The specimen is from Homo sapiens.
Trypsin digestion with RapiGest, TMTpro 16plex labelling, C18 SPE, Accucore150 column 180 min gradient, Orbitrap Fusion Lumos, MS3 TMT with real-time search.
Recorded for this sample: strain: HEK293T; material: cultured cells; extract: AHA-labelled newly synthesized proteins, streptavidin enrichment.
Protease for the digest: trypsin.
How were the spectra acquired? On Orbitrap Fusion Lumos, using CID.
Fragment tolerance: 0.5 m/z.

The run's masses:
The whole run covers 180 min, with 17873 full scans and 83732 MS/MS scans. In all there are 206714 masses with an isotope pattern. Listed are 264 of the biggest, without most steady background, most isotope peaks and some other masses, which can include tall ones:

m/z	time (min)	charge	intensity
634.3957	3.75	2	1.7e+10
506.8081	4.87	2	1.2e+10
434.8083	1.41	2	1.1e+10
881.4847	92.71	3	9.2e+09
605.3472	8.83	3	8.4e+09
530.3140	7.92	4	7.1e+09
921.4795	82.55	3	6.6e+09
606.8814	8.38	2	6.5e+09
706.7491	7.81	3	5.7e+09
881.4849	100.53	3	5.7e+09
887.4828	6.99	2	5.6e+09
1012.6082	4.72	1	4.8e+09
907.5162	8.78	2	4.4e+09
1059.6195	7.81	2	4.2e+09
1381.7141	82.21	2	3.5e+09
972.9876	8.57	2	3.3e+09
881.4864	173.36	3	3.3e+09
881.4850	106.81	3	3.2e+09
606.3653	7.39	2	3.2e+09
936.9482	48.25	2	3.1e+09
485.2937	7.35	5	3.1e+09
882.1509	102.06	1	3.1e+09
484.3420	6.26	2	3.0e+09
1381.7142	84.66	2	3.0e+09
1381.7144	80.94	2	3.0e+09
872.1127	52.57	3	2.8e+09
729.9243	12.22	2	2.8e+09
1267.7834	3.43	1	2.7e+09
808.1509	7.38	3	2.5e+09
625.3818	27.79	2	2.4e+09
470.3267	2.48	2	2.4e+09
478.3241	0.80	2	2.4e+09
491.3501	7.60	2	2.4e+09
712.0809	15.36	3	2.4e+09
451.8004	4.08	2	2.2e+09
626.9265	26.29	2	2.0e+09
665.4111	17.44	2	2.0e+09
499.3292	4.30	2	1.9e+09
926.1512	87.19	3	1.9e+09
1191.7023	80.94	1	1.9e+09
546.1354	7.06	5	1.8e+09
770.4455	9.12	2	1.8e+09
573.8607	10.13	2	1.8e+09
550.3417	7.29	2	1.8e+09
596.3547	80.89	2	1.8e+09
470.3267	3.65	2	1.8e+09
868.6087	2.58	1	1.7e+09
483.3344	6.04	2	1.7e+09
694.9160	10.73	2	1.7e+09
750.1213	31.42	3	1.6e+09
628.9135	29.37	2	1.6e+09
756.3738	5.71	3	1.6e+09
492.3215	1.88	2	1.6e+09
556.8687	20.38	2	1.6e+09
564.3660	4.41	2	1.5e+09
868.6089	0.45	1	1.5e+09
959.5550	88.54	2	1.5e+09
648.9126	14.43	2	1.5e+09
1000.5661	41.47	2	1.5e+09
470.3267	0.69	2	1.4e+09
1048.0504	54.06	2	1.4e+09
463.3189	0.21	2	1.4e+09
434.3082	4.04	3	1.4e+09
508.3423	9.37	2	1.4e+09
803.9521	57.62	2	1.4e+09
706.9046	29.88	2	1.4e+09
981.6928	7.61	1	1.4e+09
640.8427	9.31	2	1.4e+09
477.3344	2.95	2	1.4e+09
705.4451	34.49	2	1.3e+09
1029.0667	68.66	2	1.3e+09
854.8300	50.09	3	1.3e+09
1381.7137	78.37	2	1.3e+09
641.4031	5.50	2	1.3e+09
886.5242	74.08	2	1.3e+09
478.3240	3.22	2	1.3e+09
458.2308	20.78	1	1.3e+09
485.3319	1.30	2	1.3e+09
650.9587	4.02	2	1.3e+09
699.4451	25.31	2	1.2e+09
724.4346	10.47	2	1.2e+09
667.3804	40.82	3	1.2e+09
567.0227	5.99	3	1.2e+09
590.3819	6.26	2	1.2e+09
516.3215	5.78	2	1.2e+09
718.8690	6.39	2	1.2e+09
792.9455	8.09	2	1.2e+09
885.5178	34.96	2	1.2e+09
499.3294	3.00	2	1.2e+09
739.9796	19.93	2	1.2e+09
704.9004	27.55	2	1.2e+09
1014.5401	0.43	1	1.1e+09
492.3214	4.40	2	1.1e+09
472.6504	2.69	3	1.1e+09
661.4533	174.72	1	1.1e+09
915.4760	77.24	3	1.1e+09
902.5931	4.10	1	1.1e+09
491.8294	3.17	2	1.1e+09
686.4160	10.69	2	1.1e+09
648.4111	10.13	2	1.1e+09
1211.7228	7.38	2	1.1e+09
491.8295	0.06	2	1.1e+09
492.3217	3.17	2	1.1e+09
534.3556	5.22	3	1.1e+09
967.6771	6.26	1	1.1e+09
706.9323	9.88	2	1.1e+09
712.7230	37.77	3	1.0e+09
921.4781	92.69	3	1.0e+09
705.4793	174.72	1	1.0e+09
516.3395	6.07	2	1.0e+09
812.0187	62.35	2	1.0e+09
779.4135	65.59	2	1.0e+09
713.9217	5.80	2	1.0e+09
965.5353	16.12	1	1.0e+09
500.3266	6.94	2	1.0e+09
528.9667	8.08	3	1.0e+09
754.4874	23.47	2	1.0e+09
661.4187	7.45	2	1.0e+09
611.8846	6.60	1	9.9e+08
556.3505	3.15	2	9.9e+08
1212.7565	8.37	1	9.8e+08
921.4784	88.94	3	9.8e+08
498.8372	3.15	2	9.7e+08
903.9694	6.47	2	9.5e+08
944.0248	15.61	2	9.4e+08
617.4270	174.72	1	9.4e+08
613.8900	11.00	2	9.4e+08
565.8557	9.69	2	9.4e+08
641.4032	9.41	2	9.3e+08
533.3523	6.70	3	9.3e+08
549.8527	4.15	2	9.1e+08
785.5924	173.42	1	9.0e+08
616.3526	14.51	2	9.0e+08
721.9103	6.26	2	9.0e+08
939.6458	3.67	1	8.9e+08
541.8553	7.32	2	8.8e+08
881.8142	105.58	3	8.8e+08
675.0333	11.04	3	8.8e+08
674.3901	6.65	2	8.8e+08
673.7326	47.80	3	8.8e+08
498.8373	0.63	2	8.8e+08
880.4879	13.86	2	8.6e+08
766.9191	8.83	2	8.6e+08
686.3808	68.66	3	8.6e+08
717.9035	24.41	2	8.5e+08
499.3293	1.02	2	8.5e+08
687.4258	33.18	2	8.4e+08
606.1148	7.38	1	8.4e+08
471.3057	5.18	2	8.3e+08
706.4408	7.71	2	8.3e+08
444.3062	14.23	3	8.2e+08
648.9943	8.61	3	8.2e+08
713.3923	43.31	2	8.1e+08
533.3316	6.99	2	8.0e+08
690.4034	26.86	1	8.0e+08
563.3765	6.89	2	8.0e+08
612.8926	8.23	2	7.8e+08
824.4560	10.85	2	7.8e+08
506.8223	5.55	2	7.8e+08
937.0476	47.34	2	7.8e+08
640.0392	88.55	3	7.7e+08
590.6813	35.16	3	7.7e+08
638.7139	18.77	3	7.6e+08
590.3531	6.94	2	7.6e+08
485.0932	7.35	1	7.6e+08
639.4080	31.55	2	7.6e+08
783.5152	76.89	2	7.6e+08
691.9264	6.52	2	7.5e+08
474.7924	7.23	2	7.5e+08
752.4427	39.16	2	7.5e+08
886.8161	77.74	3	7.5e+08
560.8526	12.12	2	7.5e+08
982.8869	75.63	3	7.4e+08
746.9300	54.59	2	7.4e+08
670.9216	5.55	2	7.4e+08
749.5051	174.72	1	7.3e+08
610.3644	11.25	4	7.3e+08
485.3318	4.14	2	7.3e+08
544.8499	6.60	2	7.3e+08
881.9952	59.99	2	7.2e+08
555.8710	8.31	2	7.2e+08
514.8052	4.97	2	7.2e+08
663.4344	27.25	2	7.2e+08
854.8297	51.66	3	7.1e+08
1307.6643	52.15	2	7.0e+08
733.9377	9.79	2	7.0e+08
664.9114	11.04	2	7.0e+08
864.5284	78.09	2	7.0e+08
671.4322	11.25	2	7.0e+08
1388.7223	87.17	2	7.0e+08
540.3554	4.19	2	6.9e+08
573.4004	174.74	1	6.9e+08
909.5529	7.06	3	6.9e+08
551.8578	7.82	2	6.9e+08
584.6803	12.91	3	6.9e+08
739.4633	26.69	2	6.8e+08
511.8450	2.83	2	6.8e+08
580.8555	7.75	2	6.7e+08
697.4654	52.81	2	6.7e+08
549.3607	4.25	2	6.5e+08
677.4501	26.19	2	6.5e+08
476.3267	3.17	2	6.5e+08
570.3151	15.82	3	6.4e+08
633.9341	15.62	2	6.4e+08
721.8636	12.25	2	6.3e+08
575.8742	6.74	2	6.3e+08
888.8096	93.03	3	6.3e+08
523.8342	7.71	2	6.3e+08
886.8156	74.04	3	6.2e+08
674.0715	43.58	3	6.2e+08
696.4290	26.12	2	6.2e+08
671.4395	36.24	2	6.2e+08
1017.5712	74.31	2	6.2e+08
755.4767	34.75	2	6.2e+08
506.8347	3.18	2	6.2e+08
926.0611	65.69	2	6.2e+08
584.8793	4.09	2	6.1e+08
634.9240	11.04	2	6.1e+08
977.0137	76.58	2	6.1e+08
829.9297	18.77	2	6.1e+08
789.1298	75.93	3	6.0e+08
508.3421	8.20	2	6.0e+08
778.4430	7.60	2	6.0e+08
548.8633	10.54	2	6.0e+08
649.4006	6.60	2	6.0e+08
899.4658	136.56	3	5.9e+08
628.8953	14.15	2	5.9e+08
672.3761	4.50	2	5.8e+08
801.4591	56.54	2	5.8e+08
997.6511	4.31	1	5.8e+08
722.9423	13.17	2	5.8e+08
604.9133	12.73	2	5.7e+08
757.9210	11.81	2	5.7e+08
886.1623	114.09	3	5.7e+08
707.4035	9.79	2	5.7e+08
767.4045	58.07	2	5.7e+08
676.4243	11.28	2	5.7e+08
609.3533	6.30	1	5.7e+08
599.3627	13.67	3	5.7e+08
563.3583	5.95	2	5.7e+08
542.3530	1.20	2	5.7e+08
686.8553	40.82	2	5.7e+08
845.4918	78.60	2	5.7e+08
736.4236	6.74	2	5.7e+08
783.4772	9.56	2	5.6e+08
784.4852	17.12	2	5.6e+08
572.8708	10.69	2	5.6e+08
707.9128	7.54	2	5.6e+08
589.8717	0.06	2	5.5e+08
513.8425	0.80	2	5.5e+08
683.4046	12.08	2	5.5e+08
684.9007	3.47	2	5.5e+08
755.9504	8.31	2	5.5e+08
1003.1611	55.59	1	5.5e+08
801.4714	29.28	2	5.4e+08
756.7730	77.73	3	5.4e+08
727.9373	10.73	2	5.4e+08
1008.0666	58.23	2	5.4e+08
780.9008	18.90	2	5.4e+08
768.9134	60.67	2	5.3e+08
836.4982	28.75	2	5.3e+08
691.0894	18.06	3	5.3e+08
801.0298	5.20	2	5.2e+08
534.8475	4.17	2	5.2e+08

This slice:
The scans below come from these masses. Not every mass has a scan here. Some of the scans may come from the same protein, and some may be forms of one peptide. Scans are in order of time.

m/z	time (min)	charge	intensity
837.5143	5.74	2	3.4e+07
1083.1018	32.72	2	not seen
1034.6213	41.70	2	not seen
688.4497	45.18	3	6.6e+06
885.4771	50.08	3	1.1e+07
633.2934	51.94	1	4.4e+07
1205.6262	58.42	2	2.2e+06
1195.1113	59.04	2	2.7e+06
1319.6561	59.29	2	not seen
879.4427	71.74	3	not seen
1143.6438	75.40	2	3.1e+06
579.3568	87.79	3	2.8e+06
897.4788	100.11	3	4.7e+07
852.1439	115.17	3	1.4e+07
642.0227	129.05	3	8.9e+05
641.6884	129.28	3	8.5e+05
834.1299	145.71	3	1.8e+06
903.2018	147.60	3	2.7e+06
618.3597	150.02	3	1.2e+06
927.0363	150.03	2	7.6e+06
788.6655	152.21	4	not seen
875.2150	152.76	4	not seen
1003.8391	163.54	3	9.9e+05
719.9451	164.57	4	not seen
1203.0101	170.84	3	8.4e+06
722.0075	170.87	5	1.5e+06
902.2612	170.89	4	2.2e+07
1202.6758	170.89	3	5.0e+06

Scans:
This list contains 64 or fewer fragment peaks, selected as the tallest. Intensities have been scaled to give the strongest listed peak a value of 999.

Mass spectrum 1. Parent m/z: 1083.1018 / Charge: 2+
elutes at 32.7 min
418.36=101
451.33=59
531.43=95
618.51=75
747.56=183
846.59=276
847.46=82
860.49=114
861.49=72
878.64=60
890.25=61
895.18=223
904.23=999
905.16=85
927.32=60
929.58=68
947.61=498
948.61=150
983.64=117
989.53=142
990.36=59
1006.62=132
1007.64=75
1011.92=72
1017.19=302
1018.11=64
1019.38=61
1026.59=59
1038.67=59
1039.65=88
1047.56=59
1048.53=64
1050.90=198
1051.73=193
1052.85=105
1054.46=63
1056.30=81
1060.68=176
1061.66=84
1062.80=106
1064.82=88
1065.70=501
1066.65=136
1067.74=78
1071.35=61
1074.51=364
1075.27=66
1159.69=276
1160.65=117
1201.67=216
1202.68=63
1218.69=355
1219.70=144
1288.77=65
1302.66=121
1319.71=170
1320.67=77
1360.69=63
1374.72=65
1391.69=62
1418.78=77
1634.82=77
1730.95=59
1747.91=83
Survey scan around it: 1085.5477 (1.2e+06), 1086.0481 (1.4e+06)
Annotated peaks:
y(5): 878.64
y(6) +Q: 1006.62
y(8) +PD: 1218.69
y(9) +T: 1319.71
y(10) +V: 1418.78
y(12) +SE: 1634.82
y(13) +L: 1747.91
b(1) +[TMTpro]-I: 418.36
b(2) +L: 531.43
b(3) +S: 618.51
b(4) +E: 747.56
b(5) +V: 846.59
b(6) +T: 947.61
b(8) +PD: 1159.69
b(10) +QS: 1374.72
b(11)++ +K[TMTpro]: 904.23
b(13)++ +PE: 1017.19
y(5)-H2O: 860.49
y(6)-NH3: 989.53
y(8)-NH3: 1201.67
y(9)-NH3: 1302.66
y(13)-NH3: 1730.95
b(6)-H2O: 929.58
b(7)-H2O: 1026.59
precursor-H2O++: 1074.51
b(5) isotope: 847.46
b(6) isotope: 948.61
y(6)-NH3 isotope: 990.36
y(6) isotope: 1007.64
b(8) isotope: 1160.65
y(8)-NH3 isotope: 1202.68
y(8) isotope: 1219.70
y(9) isotope: 1320.67
Proposed peptide: [TMTpro]-ILSEVTPDQSK[TMTpro]PEN
Posterior probability: 99%
Protein: Protein Mis18-beta (OIP5, O43482)

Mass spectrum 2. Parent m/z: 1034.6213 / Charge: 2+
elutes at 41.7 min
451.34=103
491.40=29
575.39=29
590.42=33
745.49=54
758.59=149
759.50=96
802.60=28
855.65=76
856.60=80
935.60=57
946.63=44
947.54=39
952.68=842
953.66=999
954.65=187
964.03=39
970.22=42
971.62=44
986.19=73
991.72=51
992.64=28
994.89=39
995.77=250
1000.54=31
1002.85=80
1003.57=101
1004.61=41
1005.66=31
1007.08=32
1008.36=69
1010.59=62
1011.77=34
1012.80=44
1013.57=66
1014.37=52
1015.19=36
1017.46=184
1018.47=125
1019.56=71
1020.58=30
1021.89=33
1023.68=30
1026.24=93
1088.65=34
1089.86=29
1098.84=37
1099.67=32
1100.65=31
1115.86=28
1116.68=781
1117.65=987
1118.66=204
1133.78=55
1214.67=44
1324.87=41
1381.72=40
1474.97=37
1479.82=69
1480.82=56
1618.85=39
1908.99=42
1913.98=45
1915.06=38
Annotated peaks:
y(1) +K[TMTpro]: 451.34
y(4) +PPI: 758.59
y(5) +P: 855.65
y(6) +P: 952.68
b(3) +[TMTpro]-GNV: 575.39
b(5) +GI: 745.49
b(6) +G: 802.60
b(8) +GS: 946.63
b(9) +A: 1017.46
b(10) +V: 1116.68
y(6)-NH3: 935.60
b(9)-NH3: 1000.54
a(10): 1088.65
y(4) isotope: 759.50
b(9) isotope: 1018.47
Proposed peptide: [TMTpro]-GNVGIGGSAVPPPPIK[TMTpro]
Posterior probability: 99%
Protein: YTH domain-containing family protein 3 (YTHDF3, Q7Z739)

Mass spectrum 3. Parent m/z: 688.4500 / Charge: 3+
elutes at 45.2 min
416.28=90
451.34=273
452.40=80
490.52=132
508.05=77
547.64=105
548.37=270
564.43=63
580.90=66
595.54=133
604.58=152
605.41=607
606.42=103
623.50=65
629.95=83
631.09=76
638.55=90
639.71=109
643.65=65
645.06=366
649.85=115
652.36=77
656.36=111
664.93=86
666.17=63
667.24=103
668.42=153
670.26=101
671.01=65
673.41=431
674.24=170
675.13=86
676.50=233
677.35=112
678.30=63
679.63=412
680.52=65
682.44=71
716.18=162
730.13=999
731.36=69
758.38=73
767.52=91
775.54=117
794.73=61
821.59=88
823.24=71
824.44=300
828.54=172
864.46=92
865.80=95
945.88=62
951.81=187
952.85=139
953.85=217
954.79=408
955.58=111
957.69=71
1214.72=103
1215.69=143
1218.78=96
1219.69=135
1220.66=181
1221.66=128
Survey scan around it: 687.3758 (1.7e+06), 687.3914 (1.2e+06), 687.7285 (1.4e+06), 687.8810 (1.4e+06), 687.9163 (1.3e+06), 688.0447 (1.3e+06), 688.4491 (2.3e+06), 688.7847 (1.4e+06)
Annotated peaks:
y(1) +K[TMTpro]: 451.34
y(3) +PG: 605.41
y(5) +GI: 775.54
b(3)++ +[TMTpro]-LEK[TMTpro]: 490.52
b(5)++ +PI: 595.54
b(6)++ +V: 645.06
b(7)++ +G: 673.41
b(8)++ +I: 730.13
a(3): 951.81
y(1) isotope: 452.40
y(3) isotope: 606.42
Proposed peptide: [TMTpro]-LEK[TMTpro]PIVGIPGK[TMTpro]
Posterior probability: 99%
Protein: Copine-8 (CPNE8, Q86YQ8)

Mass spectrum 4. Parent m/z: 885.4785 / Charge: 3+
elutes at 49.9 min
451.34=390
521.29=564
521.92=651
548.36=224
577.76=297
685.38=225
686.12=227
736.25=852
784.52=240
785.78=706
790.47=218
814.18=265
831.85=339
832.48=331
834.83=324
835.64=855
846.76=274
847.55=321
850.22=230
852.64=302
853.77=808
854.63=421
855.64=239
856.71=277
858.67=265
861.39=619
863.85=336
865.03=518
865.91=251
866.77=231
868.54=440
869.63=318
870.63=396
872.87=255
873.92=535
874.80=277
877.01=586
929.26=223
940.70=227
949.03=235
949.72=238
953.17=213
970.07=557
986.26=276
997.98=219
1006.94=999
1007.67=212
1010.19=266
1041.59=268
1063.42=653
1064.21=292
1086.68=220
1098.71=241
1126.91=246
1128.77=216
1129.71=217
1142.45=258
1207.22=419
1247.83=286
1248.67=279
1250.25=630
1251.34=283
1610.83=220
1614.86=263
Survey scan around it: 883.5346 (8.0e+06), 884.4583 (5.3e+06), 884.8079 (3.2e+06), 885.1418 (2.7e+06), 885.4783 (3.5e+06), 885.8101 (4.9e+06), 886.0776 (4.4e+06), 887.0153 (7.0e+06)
Annotated peaks:
y(1) +K[TMTpro]: 451.34
y(6): 1041.59
y(6)++: 521.29
y(7)++ +I: 577.76
y(9)++ +NT: 685.38
y(10)++ +T: 736.25
y(11)++ +V: 785.78
y(12)++ +V: 834.83
y(14)++ +EV: 949.03
y(15)++ +D: 1006.94
y(16)++ +I: 1063.42
y(17)++ +A: 1098.71
y(18)++ +S: 1142.45
y(4)-NH3: 790.47
Proposed peptide: IEESAIDEVVVTNTIPHEVQK[TMTpro]
Posterior probability: 99%
Protein: Phosphoribosyl pyrophosphate synthase-associated protein 2 (PRPSAP2, O60256)

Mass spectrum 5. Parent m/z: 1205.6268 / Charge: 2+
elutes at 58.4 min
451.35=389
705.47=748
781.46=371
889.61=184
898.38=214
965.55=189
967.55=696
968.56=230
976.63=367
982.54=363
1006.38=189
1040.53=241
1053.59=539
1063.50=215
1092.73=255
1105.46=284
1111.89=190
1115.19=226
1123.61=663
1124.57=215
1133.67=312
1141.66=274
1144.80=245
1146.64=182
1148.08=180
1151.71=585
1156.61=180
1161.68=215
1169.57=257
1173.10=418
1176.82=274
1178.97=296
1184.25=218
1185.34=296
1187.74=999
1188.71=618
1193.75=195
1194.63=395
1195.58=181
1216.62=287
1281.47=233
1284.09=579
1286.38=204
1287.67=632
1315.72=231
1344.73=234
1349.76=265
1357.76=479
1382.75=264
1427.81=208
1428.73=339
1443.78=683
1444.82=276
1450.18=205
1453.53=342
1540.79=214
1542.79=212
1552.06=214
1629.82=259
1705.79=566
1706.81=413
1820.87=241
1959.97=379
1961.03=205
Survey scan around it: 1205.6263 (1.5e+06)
Annotated peaks:
y(1) +K[TMTpro]: 451.35
y(4) +SQD: 781.46
y(5) +W: 967.55
y(7) +GV: 1123.61
y(8) +A: 1194.63
y(9) +Y: 1357.76
y(10) +A: 1428.73
y(11) +N: 1542.79
y(12) +Y: 1705.79
y(13) +D: 1820.87
b(4): 705.47
b(6) +YN: 982.54
b(7) +A: 1053.59
b(8) +Y: 1216.62
b(9) +A: 1287.67
b(10) +G: 1344.73
b(11) +V: 1443.78
b(12) +W: 1629.82
b(15) +SQD: 1959.97
b(6)-NH3: 965.55
y(5) isotope: 968.56
y(7) isotope: 1124.57
y(8) isotope: 1195.58
b(11) isotope: 1444.82
y(12) isotope: 1706.81
b(15) isotope: 1961.03
Proposed peptide: [TMTpro]-SVVDYNAYAGVWSQDK[TMTpro]
Posterior probability: 99%
Protein: YTH domain-containing family protein 3 (YTHDF3, Q7Z739)

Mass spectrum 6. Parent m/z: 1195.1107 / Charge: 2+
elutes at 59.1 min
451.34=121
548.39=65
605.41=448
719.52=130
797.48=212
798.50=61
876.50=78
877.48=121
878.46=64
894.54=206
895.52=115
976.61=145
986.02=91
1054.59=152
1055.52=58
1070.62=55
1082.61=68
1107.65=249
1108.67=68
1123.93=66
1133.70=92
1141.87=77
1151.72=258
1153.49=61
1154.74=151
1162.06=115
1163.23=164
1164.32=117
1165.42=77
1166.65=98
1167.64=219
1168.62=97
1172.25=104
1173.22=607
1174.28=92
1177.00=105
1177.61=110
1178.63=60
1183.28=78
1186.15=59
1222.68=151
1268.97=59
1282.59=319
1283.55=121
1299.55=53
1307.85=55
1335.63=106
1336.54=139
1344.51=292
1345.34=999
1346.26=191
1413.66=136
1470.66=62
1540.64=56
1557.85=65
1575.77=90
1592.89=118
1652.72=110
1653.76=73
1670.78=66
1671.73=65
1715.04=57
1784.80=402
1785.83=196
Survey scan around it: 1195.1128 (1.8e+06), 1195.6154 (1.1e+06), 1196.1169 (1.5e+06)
Annotated peaks:
y(1) +K[TMTpro]: 451.34
y(3) +PG: 605.41
y(4) +N: 719.52
y(7) +GSL: 976.61
y(8) +M: 1107.65
y(9) +D: 1222.68
y(10) +I: 1335.63
y(12) +QE: 1592.89
b(4): 797.48
b(6) +QE: 1054.59
b(7) +I: 1167.64
b(8) +D: 1282.59
b(9) +M: 1413.66
b(10) +G: 1470.66
b(11) +S: 1557.85
b(12) +L: 1670.78
b(13) +N: 1784.80
y(12)-NH3: 1575.77
b(11)-NH3: 1540.64
b(12)-H2O: 1652.72
precursor-H2O++: 1186.15
b(4) isotope: 798.50
b(6) isotope: 1055.52
y(8) isotope: 1108.67
b(7) isotope: 1168.62
b(8) isotope: 1283.55
b(12) isotope: 1671.73
b(13) isotope: 1785.83
Proposed peptide: [TMTpro]-TEFDQEIDMGSLNPGK[TMTpro]
Posterior probability: 99%
Protein: Hexokinase-2 (HK2, P52789)

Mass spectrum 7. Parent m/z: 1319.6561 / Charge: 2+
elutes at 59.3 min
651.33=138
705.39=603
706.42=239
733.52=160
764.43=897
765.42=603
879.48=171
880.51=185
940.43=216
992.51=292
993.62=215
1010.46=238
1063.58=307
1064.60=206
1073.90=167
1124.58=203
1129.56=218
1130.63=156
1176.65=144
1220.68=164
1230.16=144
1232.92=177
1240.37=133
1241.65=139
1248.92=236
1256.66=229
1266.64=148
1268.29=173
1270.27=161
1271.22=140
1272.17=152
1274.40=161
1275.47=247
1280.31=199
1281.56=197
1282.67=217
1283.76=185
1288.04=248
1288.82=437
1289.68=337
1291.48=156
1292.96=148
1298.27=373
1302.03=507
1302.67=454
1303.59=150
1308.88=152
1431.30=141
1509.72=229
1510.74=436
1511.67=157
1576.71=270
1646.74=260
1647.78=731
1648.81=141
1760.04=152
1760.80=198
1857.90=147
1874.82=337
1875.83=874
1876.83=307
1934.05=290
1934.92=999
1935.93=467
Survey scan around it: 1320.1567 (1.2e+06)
Annotated peaks:
y(6): 651.33
y(7) +L: 764.43
y(8) +D: 879.48
y(10) +AL: 1063.58
y(11) +L: 1176.65
y(14) +GEF: 1509.72
y(18): 1934.05
b(4): 705.39
b(8): 1129.56
b(15): 1874.82
b(7) or y(9): 992.51
y(15) or b(13): 1646.74
b(4) isotope: 706.42
y(10) isotope: 1064.60
b(8) isotope: 1130.63
Proposed peptide: [TMTpro]-STPDGTEHGEFLALDLGGTNFR
Posterior probability: 99%
Protein: Hexokinase-2 (HK2, P52789)

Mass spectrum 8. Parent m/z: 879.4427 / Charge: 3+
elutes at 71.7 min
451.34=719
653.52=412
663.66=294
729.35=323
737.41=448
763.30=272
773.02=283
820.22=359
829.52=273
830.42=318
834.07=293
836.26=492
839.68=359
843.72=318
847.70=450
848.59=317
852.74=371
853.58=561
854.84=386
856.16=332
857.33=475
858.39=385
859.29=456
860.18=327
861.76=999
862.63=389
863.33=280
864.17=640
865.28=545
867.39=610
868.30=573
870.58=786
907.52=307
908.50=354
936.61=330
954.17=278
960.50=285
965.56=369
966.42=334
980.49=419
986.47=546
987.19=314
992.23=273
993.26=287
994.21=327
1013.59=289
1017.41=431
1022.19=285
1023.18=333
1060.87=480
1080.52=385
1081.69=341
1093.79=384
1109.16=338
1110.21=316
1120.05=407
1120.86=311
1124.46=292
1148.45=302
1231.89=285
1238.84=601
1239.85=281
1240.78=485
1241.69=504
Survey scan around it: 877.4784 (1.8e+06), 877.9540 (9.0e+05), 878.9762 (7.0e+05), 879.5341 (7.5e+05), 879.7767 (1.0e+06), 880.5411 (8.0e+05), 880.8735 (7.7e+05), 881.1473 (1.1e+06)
Annotated peaks: no ion series assigned
Proposed peptide: no peptide assigned

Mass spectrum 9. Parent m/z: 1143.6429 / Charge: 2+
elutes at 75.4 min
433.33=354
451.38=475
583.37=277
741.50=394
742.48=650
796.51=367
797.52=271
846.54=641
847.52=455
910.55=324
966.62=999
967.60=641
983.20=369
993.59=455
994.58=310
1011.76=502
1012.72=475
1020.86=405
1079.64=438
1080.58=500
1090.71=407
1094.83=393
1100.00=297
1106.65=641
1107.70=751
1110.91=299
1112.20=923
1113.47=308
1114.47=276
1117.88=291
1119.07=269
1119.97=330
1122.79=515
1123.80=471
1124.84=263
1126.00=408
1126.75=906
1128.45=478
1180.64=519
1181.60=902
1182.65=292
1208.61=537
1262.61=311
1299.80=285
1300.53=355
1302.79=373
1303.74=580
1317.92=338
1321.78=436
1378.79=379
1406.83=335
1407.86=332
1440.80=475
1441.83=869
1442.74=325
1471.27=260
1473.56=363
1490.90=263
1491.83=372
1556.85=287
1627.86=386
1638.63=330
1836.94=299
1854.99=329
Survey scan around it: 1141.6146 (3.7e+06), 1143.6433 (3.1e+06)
Annotated peaks:
y(1) +K[TMTpro]: 451.38
y(4) +SEE: 796.51
y(6) +GL: 966.62
y(7) +L: 1079.64
y(8) +T: 1180.64
y(10) +FI: 1440.80
b(1) +[TMTpro]-Q: 433.33
b(5): 846.54
b(6) +F: 993.59
b(7) +I: 1106.65
b(11): 1490.90
y(14)-NH3: 1836.94
b(9)-H2O: 1302.79
y(6) isotope: 967.60
b(6) isotope: 994.58
Proposed peptide: [TMTpro]-QVQADFITLGLSEEK[TMTpro]
Posterior probability: 99%
Protein: COMM domain-containing protein 7 (COMMD7, Q86VX2)

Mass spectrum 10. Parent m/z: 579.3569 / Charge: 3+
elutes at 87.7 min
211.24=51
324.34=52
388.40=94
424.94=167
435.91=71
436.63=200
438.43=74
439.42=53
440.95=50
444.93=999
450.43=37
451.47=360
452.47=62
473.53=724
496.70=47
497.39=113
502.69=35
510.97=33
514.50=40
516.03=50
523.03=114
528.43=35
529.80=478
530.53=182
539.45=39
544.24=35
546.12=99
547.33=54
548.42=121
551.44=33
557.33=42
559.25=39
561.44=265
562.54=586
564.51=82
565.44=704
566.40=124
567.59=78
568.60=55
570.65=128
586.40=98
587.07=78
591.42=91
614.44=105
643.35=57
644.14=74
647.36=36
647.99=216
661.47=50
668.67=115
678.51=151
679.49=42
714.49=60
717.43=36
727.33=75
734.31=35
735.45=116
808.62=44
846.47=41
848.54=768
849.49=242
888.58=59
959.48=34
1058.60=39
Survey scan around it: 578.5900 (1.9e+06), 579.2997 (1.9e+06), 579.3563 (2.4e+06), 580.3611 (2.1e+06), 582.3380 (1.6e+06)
Annotated peaks:
y(1) +K[TMTpro]: 451.47
y(2) +N: 565.44
y(3) +L: 678.51
y(5) +PL: 888.58
y(5)++: 444.93
b(4): 735.45
b(5) +L: 848.54
b(5)++: 424.94
b(6)++ +P: 473.53
b(7) +L: 1058.60
b(7)++: 529.80
b(8)++ +L: 586.40
y(2)-NH3: 548.42
y(3)-NH3: 661.47
b(4)-H2O: 717.43
y(1) isotope: 452.47
y(2) isotope: 566.40
y(3) isotope: 679.49
b(5) isotope: 849.49
Proposed peptide: [TMTpro]-APDFLPLLNK[TMTpro]
Posterior probability: 99%
Protein: Protein XRP2 (RP2, O75695)

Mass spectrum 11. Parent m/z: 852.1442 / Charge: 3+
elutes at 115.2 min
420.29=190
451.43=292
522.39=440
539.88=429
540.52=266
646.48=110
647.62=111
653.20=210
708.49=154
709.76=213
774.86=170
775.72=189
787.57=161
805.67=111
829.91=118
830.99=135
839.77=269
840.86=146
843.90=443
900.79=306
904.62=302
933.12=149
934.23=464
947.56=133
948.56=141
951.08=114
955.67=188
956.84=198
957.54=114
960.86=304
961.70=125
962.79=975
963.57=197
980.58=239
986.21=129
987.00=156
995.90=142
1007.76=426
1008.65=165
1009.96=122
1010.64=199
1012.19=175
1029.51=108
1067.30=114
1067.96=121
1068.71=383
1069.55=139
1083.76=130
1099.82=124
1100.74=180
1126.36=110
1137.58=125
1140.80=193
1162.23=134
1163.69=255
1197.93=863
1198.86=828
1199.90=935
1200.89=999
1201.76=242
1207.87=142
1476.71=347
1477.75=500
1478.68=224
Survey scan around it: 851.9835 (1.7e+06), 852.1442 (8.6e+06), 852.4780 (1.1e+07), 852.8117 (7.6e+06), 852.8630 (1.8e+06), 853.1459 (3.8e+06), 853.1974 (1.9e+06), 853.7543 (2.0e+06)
Annotated peaks:
y(9): 1137.58
y(12) +PEI: 1476.71
y(15)++ +ILK[TMTpro]: 1067.96
b(1) +[TMTpro]-D: 420.29
b(3) +IL: 646.48
b(4)++ +K[TMTpro]: 539.88
b(6)++ +PE: 653.20
b(7)++ +I: 709.76
b(8)++ +M: 774.86
b(9)++ +E: 839.77
b(11)++ +EI: 960.86
b(12)++ +V: 1009.96
Proposed peptide: [TMTpro]-DILK[TMTpro]PEIMEEIVMETR
Posterior probability: 90%
Protein: Exosome complex component RRP4 (EXOSC2, Q13868)

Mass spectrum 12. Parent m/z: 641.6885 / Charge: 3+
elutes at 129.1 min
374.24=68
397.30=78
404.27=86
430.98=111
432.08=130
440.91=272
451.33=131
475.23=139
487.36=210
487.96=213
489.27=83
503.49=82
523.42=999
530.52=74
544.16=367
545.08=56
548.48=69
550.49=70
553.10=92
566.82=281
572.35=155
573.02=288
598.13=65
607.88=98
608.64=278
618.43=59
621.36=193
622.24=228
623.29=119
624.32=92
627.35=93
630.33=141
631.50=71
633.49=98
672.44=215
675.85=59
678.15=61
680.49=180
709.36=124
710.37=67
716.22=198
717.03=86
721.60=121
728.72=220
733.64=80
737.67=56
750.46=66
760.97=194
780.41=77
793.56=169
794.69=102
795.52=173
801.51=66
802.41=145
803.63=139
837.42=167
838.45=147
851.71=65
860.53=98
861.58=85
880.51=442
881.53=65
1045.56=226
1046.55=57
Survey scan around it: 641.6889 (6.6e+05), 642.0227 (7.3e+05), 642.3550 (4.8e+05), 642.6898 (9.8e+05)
Annotated peaks:
y(3) +NDR: 404.27
y(4) +A: 475.23
y(5) +F: 622.24
y(6) +S: 709.36
y(7) +A: 780.41
y(8) +G: 837.42
b(3) +[TMTpro]-IEA: 618.43
b(5) +LE: 860.53
b(7)++ +LL: 544.16
b(8)++ +G: 572.35
b(9)++ +A: 607.88
y(10)-H2O++: 523.42
y(5) isotope: 623.29
y(6) isotope: 710.37
Proposed peptide: [TMTpro]-IEALELLGASFANDR
Posterior probability: 99%
Protein: Protein fem-1 homolog B (FEM1B, Q9UK73)

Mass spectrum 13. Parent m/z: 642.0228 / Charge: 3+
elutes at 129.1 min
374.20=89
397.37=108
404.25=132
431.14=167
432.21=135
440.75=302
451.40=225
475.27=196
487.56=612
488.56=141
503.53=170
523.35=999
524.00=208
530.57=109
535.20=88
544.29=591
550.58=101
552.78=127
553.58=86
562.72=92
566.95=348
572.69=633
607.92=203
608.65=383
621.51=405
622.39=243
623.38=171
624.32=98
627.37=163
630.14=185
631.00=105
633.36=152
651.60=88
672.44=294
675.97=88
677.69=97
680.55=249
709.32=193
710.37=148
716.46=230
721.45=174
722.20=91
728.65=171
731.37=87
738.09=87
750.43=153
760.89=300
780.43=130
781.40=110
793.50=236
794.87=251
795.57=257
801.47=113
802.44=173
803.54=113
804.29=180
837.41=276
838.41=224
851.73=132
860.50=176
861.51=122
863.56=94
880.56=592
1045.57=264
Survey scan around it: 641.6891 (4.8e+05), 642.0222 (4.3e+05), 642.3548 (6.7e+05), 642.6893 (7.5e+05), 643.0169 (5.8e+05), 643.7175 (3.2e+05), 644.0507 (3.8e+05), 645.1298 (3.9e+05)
Annotated peaks:
y(3) +NDR: 404.25
y(4) +A: 475.27
y(6) +SF: 709.32
y(7) +A: 780.43
y(8) +G: 837.41
b(4): 731.37
b(5) +E: 860.50
b(6)++ +L: 487.56
b(7)++ +L: 544.29
b(8)++ +G: 572.69
b(9)++ +A: 607.92
b(10)++ +S: 651.60
b(12)++ +FA: 760.89
b(5) isotope: 861.51
Proposed peptide: [TMTpro]-IEALELLGASFANDR isolated at M+1
Posterior probability: 99%
Protein: Protein fem-1 homolog B (FEM1B, Q9UK73)

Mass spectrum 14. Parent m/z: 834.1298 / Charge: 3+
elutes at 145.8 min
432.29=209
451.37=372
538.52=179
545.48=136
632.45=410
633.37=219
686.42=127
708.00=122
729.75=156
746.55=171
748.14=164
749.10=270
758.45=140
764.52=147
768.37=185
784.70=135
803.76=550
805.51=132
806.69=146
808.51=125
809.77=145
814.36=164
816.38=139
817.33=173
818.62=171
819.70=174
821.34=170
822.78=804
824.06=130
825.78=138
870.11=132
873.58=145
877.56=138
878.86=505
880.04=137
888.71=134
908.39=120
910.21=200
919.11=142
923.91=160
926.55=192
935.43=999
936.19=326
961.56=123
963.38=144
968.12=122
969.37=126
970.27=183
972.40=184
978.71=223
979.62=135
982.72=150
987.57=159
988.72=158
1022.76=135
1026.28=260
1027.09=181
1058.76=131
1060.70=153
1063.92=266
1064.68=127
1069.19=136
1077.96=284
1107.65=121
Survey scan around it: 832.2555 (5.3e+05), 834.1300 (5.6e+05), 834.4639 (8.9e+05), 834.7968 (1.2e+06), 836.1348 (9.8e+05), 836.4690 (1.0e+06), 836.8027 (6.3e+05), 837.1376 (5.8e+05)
Annotated peaks:
y(4): 432.29
y(5) +L: 545.48
y(6) +S: 632.45
y(8) +QI: 873.58
y(9) +N: 987.57
b(4): 764.52
b(5) +L: 877.56
b(12)++: 814.36
b(13)++ +Q: 878.86
b(14)++ +I: 935.43
b(15)++ +S: 978.71
b(17)++ +LG: 1063.92
y(6) isotope: 633.37
Proposed peptide: [TMTpro]-FLAQLSEFATTNQISLGSLR
Posterior probability: 90%
Protein: COMM domain-containing protein 7 (COMMD7, Q86VX2)

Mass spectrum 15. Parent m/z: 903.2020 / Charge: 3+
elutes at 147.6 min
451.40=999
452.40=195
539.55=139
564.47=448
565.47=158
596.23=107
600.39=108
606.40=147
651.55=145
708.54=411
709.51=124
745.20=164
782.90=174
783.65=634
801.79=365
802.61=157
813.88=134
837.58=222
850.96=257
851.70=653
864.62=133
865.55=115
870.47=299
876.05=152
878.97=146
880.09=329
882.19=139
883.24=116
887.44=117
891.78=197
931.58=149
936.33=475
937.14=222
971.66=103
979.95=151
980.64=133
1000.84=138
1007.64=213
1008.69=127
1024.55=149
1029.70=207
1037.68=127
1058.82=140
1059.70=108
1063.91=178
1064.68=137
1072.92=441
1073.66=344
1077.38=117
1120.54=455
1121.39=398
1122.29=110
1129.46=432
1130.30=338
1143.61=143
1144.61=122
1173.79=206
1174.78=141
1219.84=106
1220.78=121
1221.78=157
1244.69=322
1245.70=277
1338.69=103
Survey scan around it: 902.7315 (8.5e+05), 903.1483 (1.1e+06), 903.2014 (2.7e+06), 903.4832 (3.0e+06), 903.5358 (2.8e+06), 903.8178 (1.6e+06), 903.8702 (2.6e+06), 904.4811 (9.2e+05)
Annotated peaks:
y(1) +K[TMTpro]: 451.40
y(2) +L: 564.47
y(3) +S: 651.55
y(4) +G: 708.54
y(5) +E: 837.58
y(7) +GI: 1007.64
y(9) +LV: 1219.84
b(6): 931.58
b(8) +LE: 1173.79
b(9) +A: 1244.69
b(11)++ +PF: 745.20
b(12)++ +L: 801.79
b(15)++ +VGI: 936.33
b(16)++ +E: 1000.84
b(18)++ +GS: 1072.92
b(19)++ +L: 1129.46
y(1) isotope: 452.40
y(2) isotope: 565.47
y(4) isotope: 709.51
y(7) isotope: 1008.69
b(8) isotope: 1174.78
b(9) isotope: 1245.70
Proposed peptide: [TMTpro]-VTNNVVLEAPFLVGIEGSLK[TMTpro]
Posterior probability: 99%
Protein: Protein Mis18-beta (OIP5, O43482)

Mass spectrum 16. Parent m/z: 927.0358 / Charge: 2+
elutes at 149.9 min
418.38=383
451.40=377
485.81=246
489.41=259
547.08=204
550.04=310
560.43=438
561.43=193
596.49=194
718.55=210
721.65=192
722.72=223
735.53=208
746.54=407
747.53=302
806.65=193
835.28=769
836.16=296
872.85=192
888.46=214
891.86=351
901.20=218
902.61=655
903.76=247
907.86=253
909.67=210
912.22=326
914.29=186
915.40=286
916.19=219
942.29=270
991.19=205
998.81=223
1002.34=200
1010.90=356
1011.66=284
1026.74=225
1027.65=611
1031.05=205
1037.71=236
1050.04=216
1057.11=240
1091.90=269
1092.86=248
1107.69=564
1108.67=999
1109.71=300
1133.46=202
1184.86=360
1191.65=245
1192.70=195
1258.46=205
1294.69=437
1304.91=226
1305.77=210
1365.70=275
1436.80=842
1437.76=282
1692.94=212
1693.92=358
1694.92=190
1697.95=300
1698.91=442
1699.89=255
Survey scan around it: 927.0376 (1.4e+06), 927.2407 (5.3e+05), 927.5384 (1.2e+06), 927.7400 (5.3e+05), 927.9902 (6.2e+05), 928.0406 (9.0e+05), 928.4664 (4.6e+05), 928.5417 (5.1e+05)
Annotated peaks:
y(9): 1107.69
b(1) +[TMTpro]-I: 418.38
b(2) +A: 489.41
b(3) +A: 560.43
b(4) +W: 746.54
a(4) or y(12)++: 718.55
b(3) isotope: 561.43
Proposed peptide: [TMTpro]-IAAWPVSEFFLIR
Posterior probability: 90%
Protein: Dolichyldiphosphatase 1 (DOLPP1, Q86YN1)

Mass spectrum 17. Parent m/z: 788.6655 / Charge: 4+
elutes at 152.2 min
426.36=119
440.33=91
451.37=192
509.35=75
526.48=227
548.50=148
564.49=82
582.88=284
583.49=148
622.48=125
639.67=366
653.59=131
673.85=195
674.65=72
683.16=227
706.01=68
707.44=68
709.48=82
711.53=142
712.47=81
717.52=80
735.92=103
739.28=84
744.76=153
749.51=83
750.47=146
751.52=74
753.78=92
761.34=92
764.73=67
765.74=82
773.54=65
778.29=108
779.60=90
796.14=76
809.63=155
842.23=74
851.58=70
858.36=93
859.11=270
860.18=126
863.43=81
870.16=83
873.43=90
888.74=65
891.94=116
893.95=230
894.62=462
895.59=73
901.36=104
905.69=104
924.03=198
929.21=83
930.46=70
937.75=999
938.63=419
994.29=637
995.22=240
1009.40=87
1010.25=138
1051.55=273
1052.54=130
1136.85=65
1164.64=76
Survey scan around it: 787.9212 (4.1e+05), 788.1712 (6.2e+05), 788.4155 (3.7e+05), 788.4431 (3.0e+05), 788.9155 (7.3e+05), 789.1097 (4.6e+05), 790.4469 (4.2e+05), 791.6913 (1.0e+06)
Annotated peaks:
y(14)++: 744.76
y(16)++ +EV: 858.36
y(17)++ +A: 893.95
y(18)++ +S: 937.75
y(19)++ +I: 994.29
y(21)+++ +DL: 739.28
y(22)++ +G: 1136.85
b(2) +[TMTpro]-GF: 509.35
b(3) +L: 622.48
b(4) +Q: 750.47
b(7) +EGD: 1051.55
b(8) +L: 1164.64
b(9)++ +I: 639.67
a(5): 851.58
y(4) or b(7)++: 526.48
b(4) isotope: 751.52
b(7) isotope: 1052.54
Proposed peptide: [TMTpro]-GFLQEGDLISAEVQAVFSDGAVSLHTR isolated at M+1
Posterior probability: 98%
Protein: Exosome complex component RRP4 (EXOSC2, Q13868)

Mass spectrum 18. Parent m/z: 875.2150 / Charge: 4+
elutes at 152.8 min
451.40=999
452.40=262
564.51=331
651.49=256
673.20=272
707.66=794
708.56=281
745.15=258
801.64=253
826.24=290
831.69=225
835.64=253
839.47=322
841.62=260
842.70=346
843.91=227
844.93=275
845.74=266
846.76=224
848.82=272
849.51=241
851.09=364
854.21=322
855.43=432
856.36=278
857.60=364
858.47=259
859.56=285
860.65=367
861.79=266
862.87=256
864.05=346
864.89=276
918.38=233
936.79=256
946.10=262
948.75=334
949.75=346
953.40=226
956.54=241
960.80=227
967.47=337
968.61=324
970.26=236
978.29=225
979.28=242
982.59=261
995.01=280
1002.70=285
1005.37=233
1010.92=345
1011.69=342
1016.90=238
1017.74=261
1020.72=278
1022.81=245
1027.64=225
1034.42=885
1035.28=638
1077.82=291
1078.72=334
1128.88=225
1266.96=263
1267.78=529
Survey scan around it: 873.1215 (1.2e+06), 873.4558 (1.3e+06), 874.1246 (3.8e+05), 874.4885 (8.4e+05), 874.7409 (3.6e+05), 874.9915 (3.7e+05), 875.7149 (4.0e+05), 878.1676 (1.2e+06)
Annotated peaks:
y(1) +K[TMTpro]: 451.40
y(2) +L: 564.51
y(3) +S: 651.49
y(6) +PLS: 948.75
y(16)++: 1034.42
y(17)++ +S: 1077.82
b(14)++: 953.40
b(15)++ +V: 1002.70
Proposed peptide: [TMTpro]-FVVEDYDATSPNDFVGQFTLPLSSLK[TMTpro]
Posterior probability: 90%
Protein: 1-phosphatidylinositol 4,5-bisphosphate phosphodiesterase delta-3 (PLCD3, Q8N3E9)

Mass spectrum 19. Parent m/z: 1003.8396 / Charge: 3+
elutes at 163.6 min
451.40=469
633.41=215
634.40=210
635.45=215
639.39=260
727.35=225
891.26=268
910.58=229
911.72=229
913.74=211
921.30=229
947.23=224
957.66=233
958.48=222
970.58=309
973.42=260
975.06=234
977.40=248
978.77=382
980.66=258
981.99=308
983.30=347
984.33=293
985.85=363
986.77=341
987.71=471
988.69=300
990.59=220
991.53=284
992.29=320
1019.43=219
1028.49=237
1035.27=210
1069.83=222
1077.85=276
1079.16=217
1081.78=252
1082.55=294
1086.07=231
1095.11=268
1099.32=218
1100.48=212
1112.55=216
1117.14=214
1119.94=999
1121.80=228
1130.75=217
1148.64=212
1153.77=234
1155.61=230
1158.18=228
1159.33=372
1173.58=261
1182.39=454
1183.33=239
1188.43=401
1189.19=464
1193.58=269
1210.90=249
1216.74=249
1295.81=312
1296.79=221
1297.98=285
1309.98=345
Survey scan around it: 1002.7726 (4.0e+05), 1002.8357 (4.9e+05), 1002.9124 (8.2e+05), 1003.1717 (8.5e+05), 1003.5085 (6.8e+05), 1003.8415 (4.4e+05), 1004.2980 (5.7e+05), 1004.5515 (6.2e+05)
Annotated peaks: no ion series assigned
Proposed peptide: not identified

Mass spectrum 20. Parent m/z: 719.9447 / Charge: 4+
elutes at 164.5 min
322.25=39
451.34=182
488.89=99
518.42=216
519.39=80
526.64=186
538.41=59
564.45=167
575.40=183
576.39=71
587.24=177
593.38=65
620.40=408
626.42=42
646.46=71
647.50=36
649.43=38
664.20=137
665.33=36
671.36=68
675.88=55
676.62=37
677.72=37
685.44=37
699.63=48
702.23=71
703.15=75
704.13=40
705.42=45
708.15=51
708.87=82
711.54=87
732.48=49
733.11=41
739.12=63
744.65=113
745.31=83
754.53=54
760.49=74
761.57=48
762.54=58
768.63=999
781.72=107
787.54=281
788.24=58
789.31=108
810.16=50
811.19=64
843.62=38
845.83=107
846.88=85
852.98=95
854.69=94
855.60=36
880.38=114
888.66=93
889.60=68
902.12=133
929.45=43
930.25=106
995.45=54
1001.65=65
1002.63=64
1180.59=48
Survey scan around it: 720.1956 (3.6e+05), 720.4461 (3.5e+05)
Annotated peaks:
y(2) +FR: 322.25
y(4) +PV: 518.42
y(5) +G: 575.40
y(6) +A: 646.46
y(7) +N: 760.49
y(8) +Q: 888.66
y(9) +L: 1001.65
b(9)++: 789.31
b(10)++ +L: 845.83
b(13)++ +SVL: 995.45
b(17)++: 1180.59
b(11)-H2O++: 880.38
y(4) isotope: 519.39
y(5) isotope: 576.39
y(6) isotope: 647.50
y(8) isotope: 889.60
Proposed peptide: [TMTpro]-SK[TMTpro]VVSLQLLLSVLQNAGPVFR
Posterior probability: 99%
Protein: Brefeldin A-inhibited guanine nucleotide-exchange protein 2 (ARFGEF2, Q9Y6D5)

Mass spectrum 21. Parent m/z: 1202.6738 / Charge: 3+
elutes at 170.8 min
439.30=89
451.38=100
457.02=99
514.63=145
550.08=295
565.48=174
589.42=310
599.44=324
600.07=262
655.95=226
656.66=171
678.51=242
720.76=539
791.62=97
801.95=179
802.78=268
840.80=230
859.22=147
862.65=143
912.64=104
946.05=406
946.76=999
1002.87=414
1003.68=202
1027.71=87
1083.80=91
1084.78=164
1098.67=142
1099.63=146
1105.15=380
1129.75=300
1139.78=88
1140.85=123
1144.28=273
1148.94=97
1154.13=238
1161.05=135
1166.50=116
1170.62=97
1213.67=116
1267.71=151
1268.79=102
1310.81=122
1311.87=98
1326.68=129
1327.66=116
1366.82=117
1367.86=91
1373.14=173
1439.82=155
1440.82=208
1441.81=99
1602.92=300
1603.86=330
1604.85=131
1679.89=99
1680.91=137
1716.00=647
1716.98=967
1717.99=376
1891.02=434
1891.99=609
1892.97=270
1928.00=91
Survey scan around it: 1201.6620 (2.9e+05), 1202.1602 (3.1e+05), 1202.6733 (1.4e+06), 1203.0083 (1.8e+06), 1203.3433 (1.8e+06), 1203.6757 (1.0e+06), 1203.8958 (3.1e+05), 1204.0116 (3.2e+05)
Annotated peaks:
y(1) +K[TMTpro]: 451.38
y(2) +N: 565.48
y(3) +L: 678.51
y(4) +I: 791.62
y(5) +A: 862.65
y(7) +NY: 1139.78
y(8) +Q: 1267.71
y(9) +V: 1366.82
y(12) +PSE: 1679.89
y(14) +PN: 1891.02
y(14)++: 946.05
y(15)++ +L: 1002.87
y(17)++ +EY: 1148.94
b(3) +[TMTpro]-GVQ: 589.42
b(6) +PLL: 912.64
b(6)++: 457.02
b(7) +D: 1027.71
b(8) +A: 1098.67
b(8)++: 550.08
b(9)++ +V: 599.44
b(10) +L: 1310.81
b(10)++: 655.95
b(11) +E: 1439.82
b(12) +Y: 1602.92
b(12)++: 801.95
b(13) +L: 1716.00
b(19)++: 1170.62
b(22)++ +QNY: 1373.14
y(8) isotope: 1268.79
b(10) isotope: 1311.87
y(9) isotope: 1367.86
b(12) isotope: 1603.86
y(14) isotope: 1891.99
Proposed peptide: [TMTpro]-GVQPLLDAVLEYLPNPSEVQNYAILNK[TMTpro]
Posterior probability: 99%
Protein: Elongation factor G, mitochondrial (GFM1, Q96RP9)

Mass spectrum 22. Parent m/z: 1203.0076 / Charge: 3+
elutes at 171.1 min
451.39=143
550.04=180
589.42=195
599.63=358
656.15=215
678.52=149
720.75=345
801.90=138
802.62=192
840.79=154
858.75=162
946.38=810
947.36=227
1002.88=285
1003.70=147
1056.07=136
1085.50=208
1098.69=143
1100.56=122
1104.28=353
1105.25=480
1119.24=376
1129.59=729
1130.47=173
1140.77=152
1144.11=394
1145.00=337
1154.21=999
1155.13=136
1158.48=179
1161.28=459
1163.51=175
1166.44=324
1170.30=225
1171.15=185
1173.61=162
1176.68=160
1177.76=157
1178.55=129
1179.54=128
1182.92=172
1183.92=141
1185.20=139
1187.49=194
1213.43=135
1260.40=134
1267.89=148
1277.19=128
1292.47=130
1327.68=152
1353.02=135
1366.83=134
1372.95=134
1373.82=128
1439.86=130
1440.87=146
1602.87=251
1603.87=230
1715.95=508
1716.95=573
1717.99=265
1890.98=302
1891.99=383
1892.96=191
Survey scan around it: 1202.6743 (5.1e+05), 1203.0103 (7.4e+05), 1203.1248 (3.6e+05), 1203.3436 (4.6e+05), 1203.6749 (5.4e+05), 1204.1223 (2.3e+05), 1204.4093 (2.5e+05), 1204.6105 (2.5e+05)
Annotated peaks:
y(1) +K[TMTpro]: 451.39
y(3) +LN: 678.52
y(8): 1267.89
y(9) +V: 1366.83
y(14): 1890.98
y(14)++: 946.38
y(15)++ +L: 1002.88
b(3) +[TMTpro]-GVQ: 589.42
b(8): 1098.69
b(8)++: 550.04
b(9)++ +V: 599.63
b(11) +LE: 1439.86
b(12) +Y: 1602.87
b(13) +L: 1715.95
b(13)++: 858.75
b(17)++: 1056.07
b(19)++ +EV: 1170.30
b(22)++ +QNY: 1372.95
b(19)-H2O++: 1161.28
b(11) isotope: 1440.87
b(12) isotope: 1603.87
b(13) isotope: 1716.95
y(14) isotope: 1891.99
Proposed peptide: [TMTpro]-GVQPLLDAVLEYLPNPSEVQNYAILNK[TMTpro] isolated at M+1
Posterior probability: 75%
Other candidates: [TMTpro]-GVQPLLDAVLEYLPNPSEVQN[Deamidated]YAILNK[TMTpro] (confidence 10%); none of these (confidence 15%)
Deamidation and a 13C precursor both add about 1 Da.
Protein: Elongation factor G, mitochondrial (GFM1, Q96RP9)

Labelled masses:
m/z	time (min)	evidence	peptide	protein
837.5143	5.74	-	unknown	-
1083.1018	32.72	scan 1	[TMTpro]-ILSEVTPDQSK[TMTpro]PEN	OIP5
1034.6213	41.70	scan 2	[TMTpro]-GNVGIGGSAVPPPPIK[TMTpro]	YTHDF3
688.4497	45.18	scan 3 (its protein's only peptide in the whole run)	[TMTpro]-LEK[TMTpro]PIVGIPGK[TMTpro]	CPNE8 (rests on one peptide)
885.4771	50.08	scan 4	IEESAIDEVVVTNTIPHEVQK[TMTpro]	PRPSAP2
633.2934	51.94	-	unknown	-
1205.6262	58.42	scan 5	[TMTpro]-SVVDYNAYAGVWSQDK[TMTpro]	YTHDF3
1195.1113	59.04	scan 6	[TMTpro]-TEFDQEIDMGSLNPGK[TMTpro]	HK2
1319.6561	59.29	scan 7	[TMTpro]-STPDGTEHGEFLALDLGGTNFR	HK2
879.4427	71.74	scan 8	unknown	-
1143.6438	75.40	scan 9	[TMTpro]-QVQADFITLGLSEEK[TMTpro]	COMMD7
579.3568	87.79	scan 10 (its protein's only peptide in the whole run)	[TMTpro]-APDFLPLLNK[TMTpro]	RP2 (rests on one peptide)
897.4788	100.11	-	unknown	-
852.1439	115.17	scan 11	[TMTpro]-DILK[TMTpro]PEIMEEIVMETR	EXOSC2
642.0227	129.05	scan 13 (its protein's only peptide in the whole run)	[TMTpro]-IEALELLGASFANDR isolated at M+1	FEM1B (rests on one peptide)
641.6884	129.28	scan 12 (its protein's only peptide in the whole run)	[TMTpro]-IEALELLGASFANDR	FEM1B (rests on one peptide)
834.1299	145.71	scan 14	[TMTpro]-FLAQLSEFATTNQISLGSLR	COMMD7
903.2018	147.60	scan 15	[TMTpro]-VTNNVVLEAPFLVGIEGSLK[TMTpro]	OIP5
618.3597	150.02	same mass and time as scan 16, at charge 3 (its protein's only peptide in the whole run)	[TMTpro]-IAAWPVSEFFLIR	DOLPP1 (rests on one peptide)
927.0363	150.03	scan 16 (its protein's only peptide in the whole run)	[TMTpro]-IAAWPVSEFFLIR	DOLPP1 (rests on one peptide)
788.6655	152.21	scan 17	[TMTpro]-GFLQEGDLISAEVQAVFSDGAVSLHTR isolated at M+1	EXOSC2
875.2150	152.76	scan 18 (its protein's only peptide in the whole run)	[TMTpro]-FVVEDYDATSPNDFVGQFTLPLSSLK[TMTpro]	PLCD3 (rests on one peptide)
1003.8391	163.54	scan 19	unknown	-
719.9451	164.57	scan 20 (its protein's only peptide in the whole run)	[TMTpro]-SK[TMTpro]VVSLQLLLSVLQNAGPVFR	ARFGEF2 (rests on one peptide)
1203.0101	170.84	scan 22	[TMTpro]-GVQPLLDAVLEYLPNPSEVQNYAILNK[TMTpro] isolated at M+1 (uncertain)	GFM1
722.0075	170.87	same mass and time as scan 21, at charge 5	[TMTpro]-GVQPLLDAVLEYLPNPSEVQNYAILNK[TMTpro]	GFM1
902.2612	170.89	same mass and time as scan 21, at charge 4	[TMTpro]-GVQPLLDAVLEYLPNPSEVQNYAILNK[TMTpro]	GFM1
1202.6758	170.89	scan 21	[TMTpro]-GVQPLLDAVLEYLPNPSEVQNYAILNK[TMTpro]	GFM1

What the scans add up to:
- Scans 1 and 15: 2 peptides of Protein Mis18-beta (OIP5, O43482). These scans cover residues 109-128 and 216-229 of its 229 residues.
- Scans 2 and 5: 2 peptides of YTH domain-containing family protein 3 (YTHDF3, Q7Z739). These scans cover residues 256-271 and 481-496 of its 585 residues.
- Scans 6 and 7: 2 peptides of Hexokinase-2 (HK2, P52789). These scans cover residues 70-91 and 275-290 of its 917 residues.
- Scans 9 and 14: 2 peptides of COMM domain-containing protein 7 (COMMD7, Q86VX2). These scans cover residues 50-69 and 91-105 of its 200 residues.
- Scans 11 and 17: 2 peptides of Exosome complex component RRP4 (EXOSC2, Q13868). These scans cover residues 133-159 and 270-285 of its 293 residues.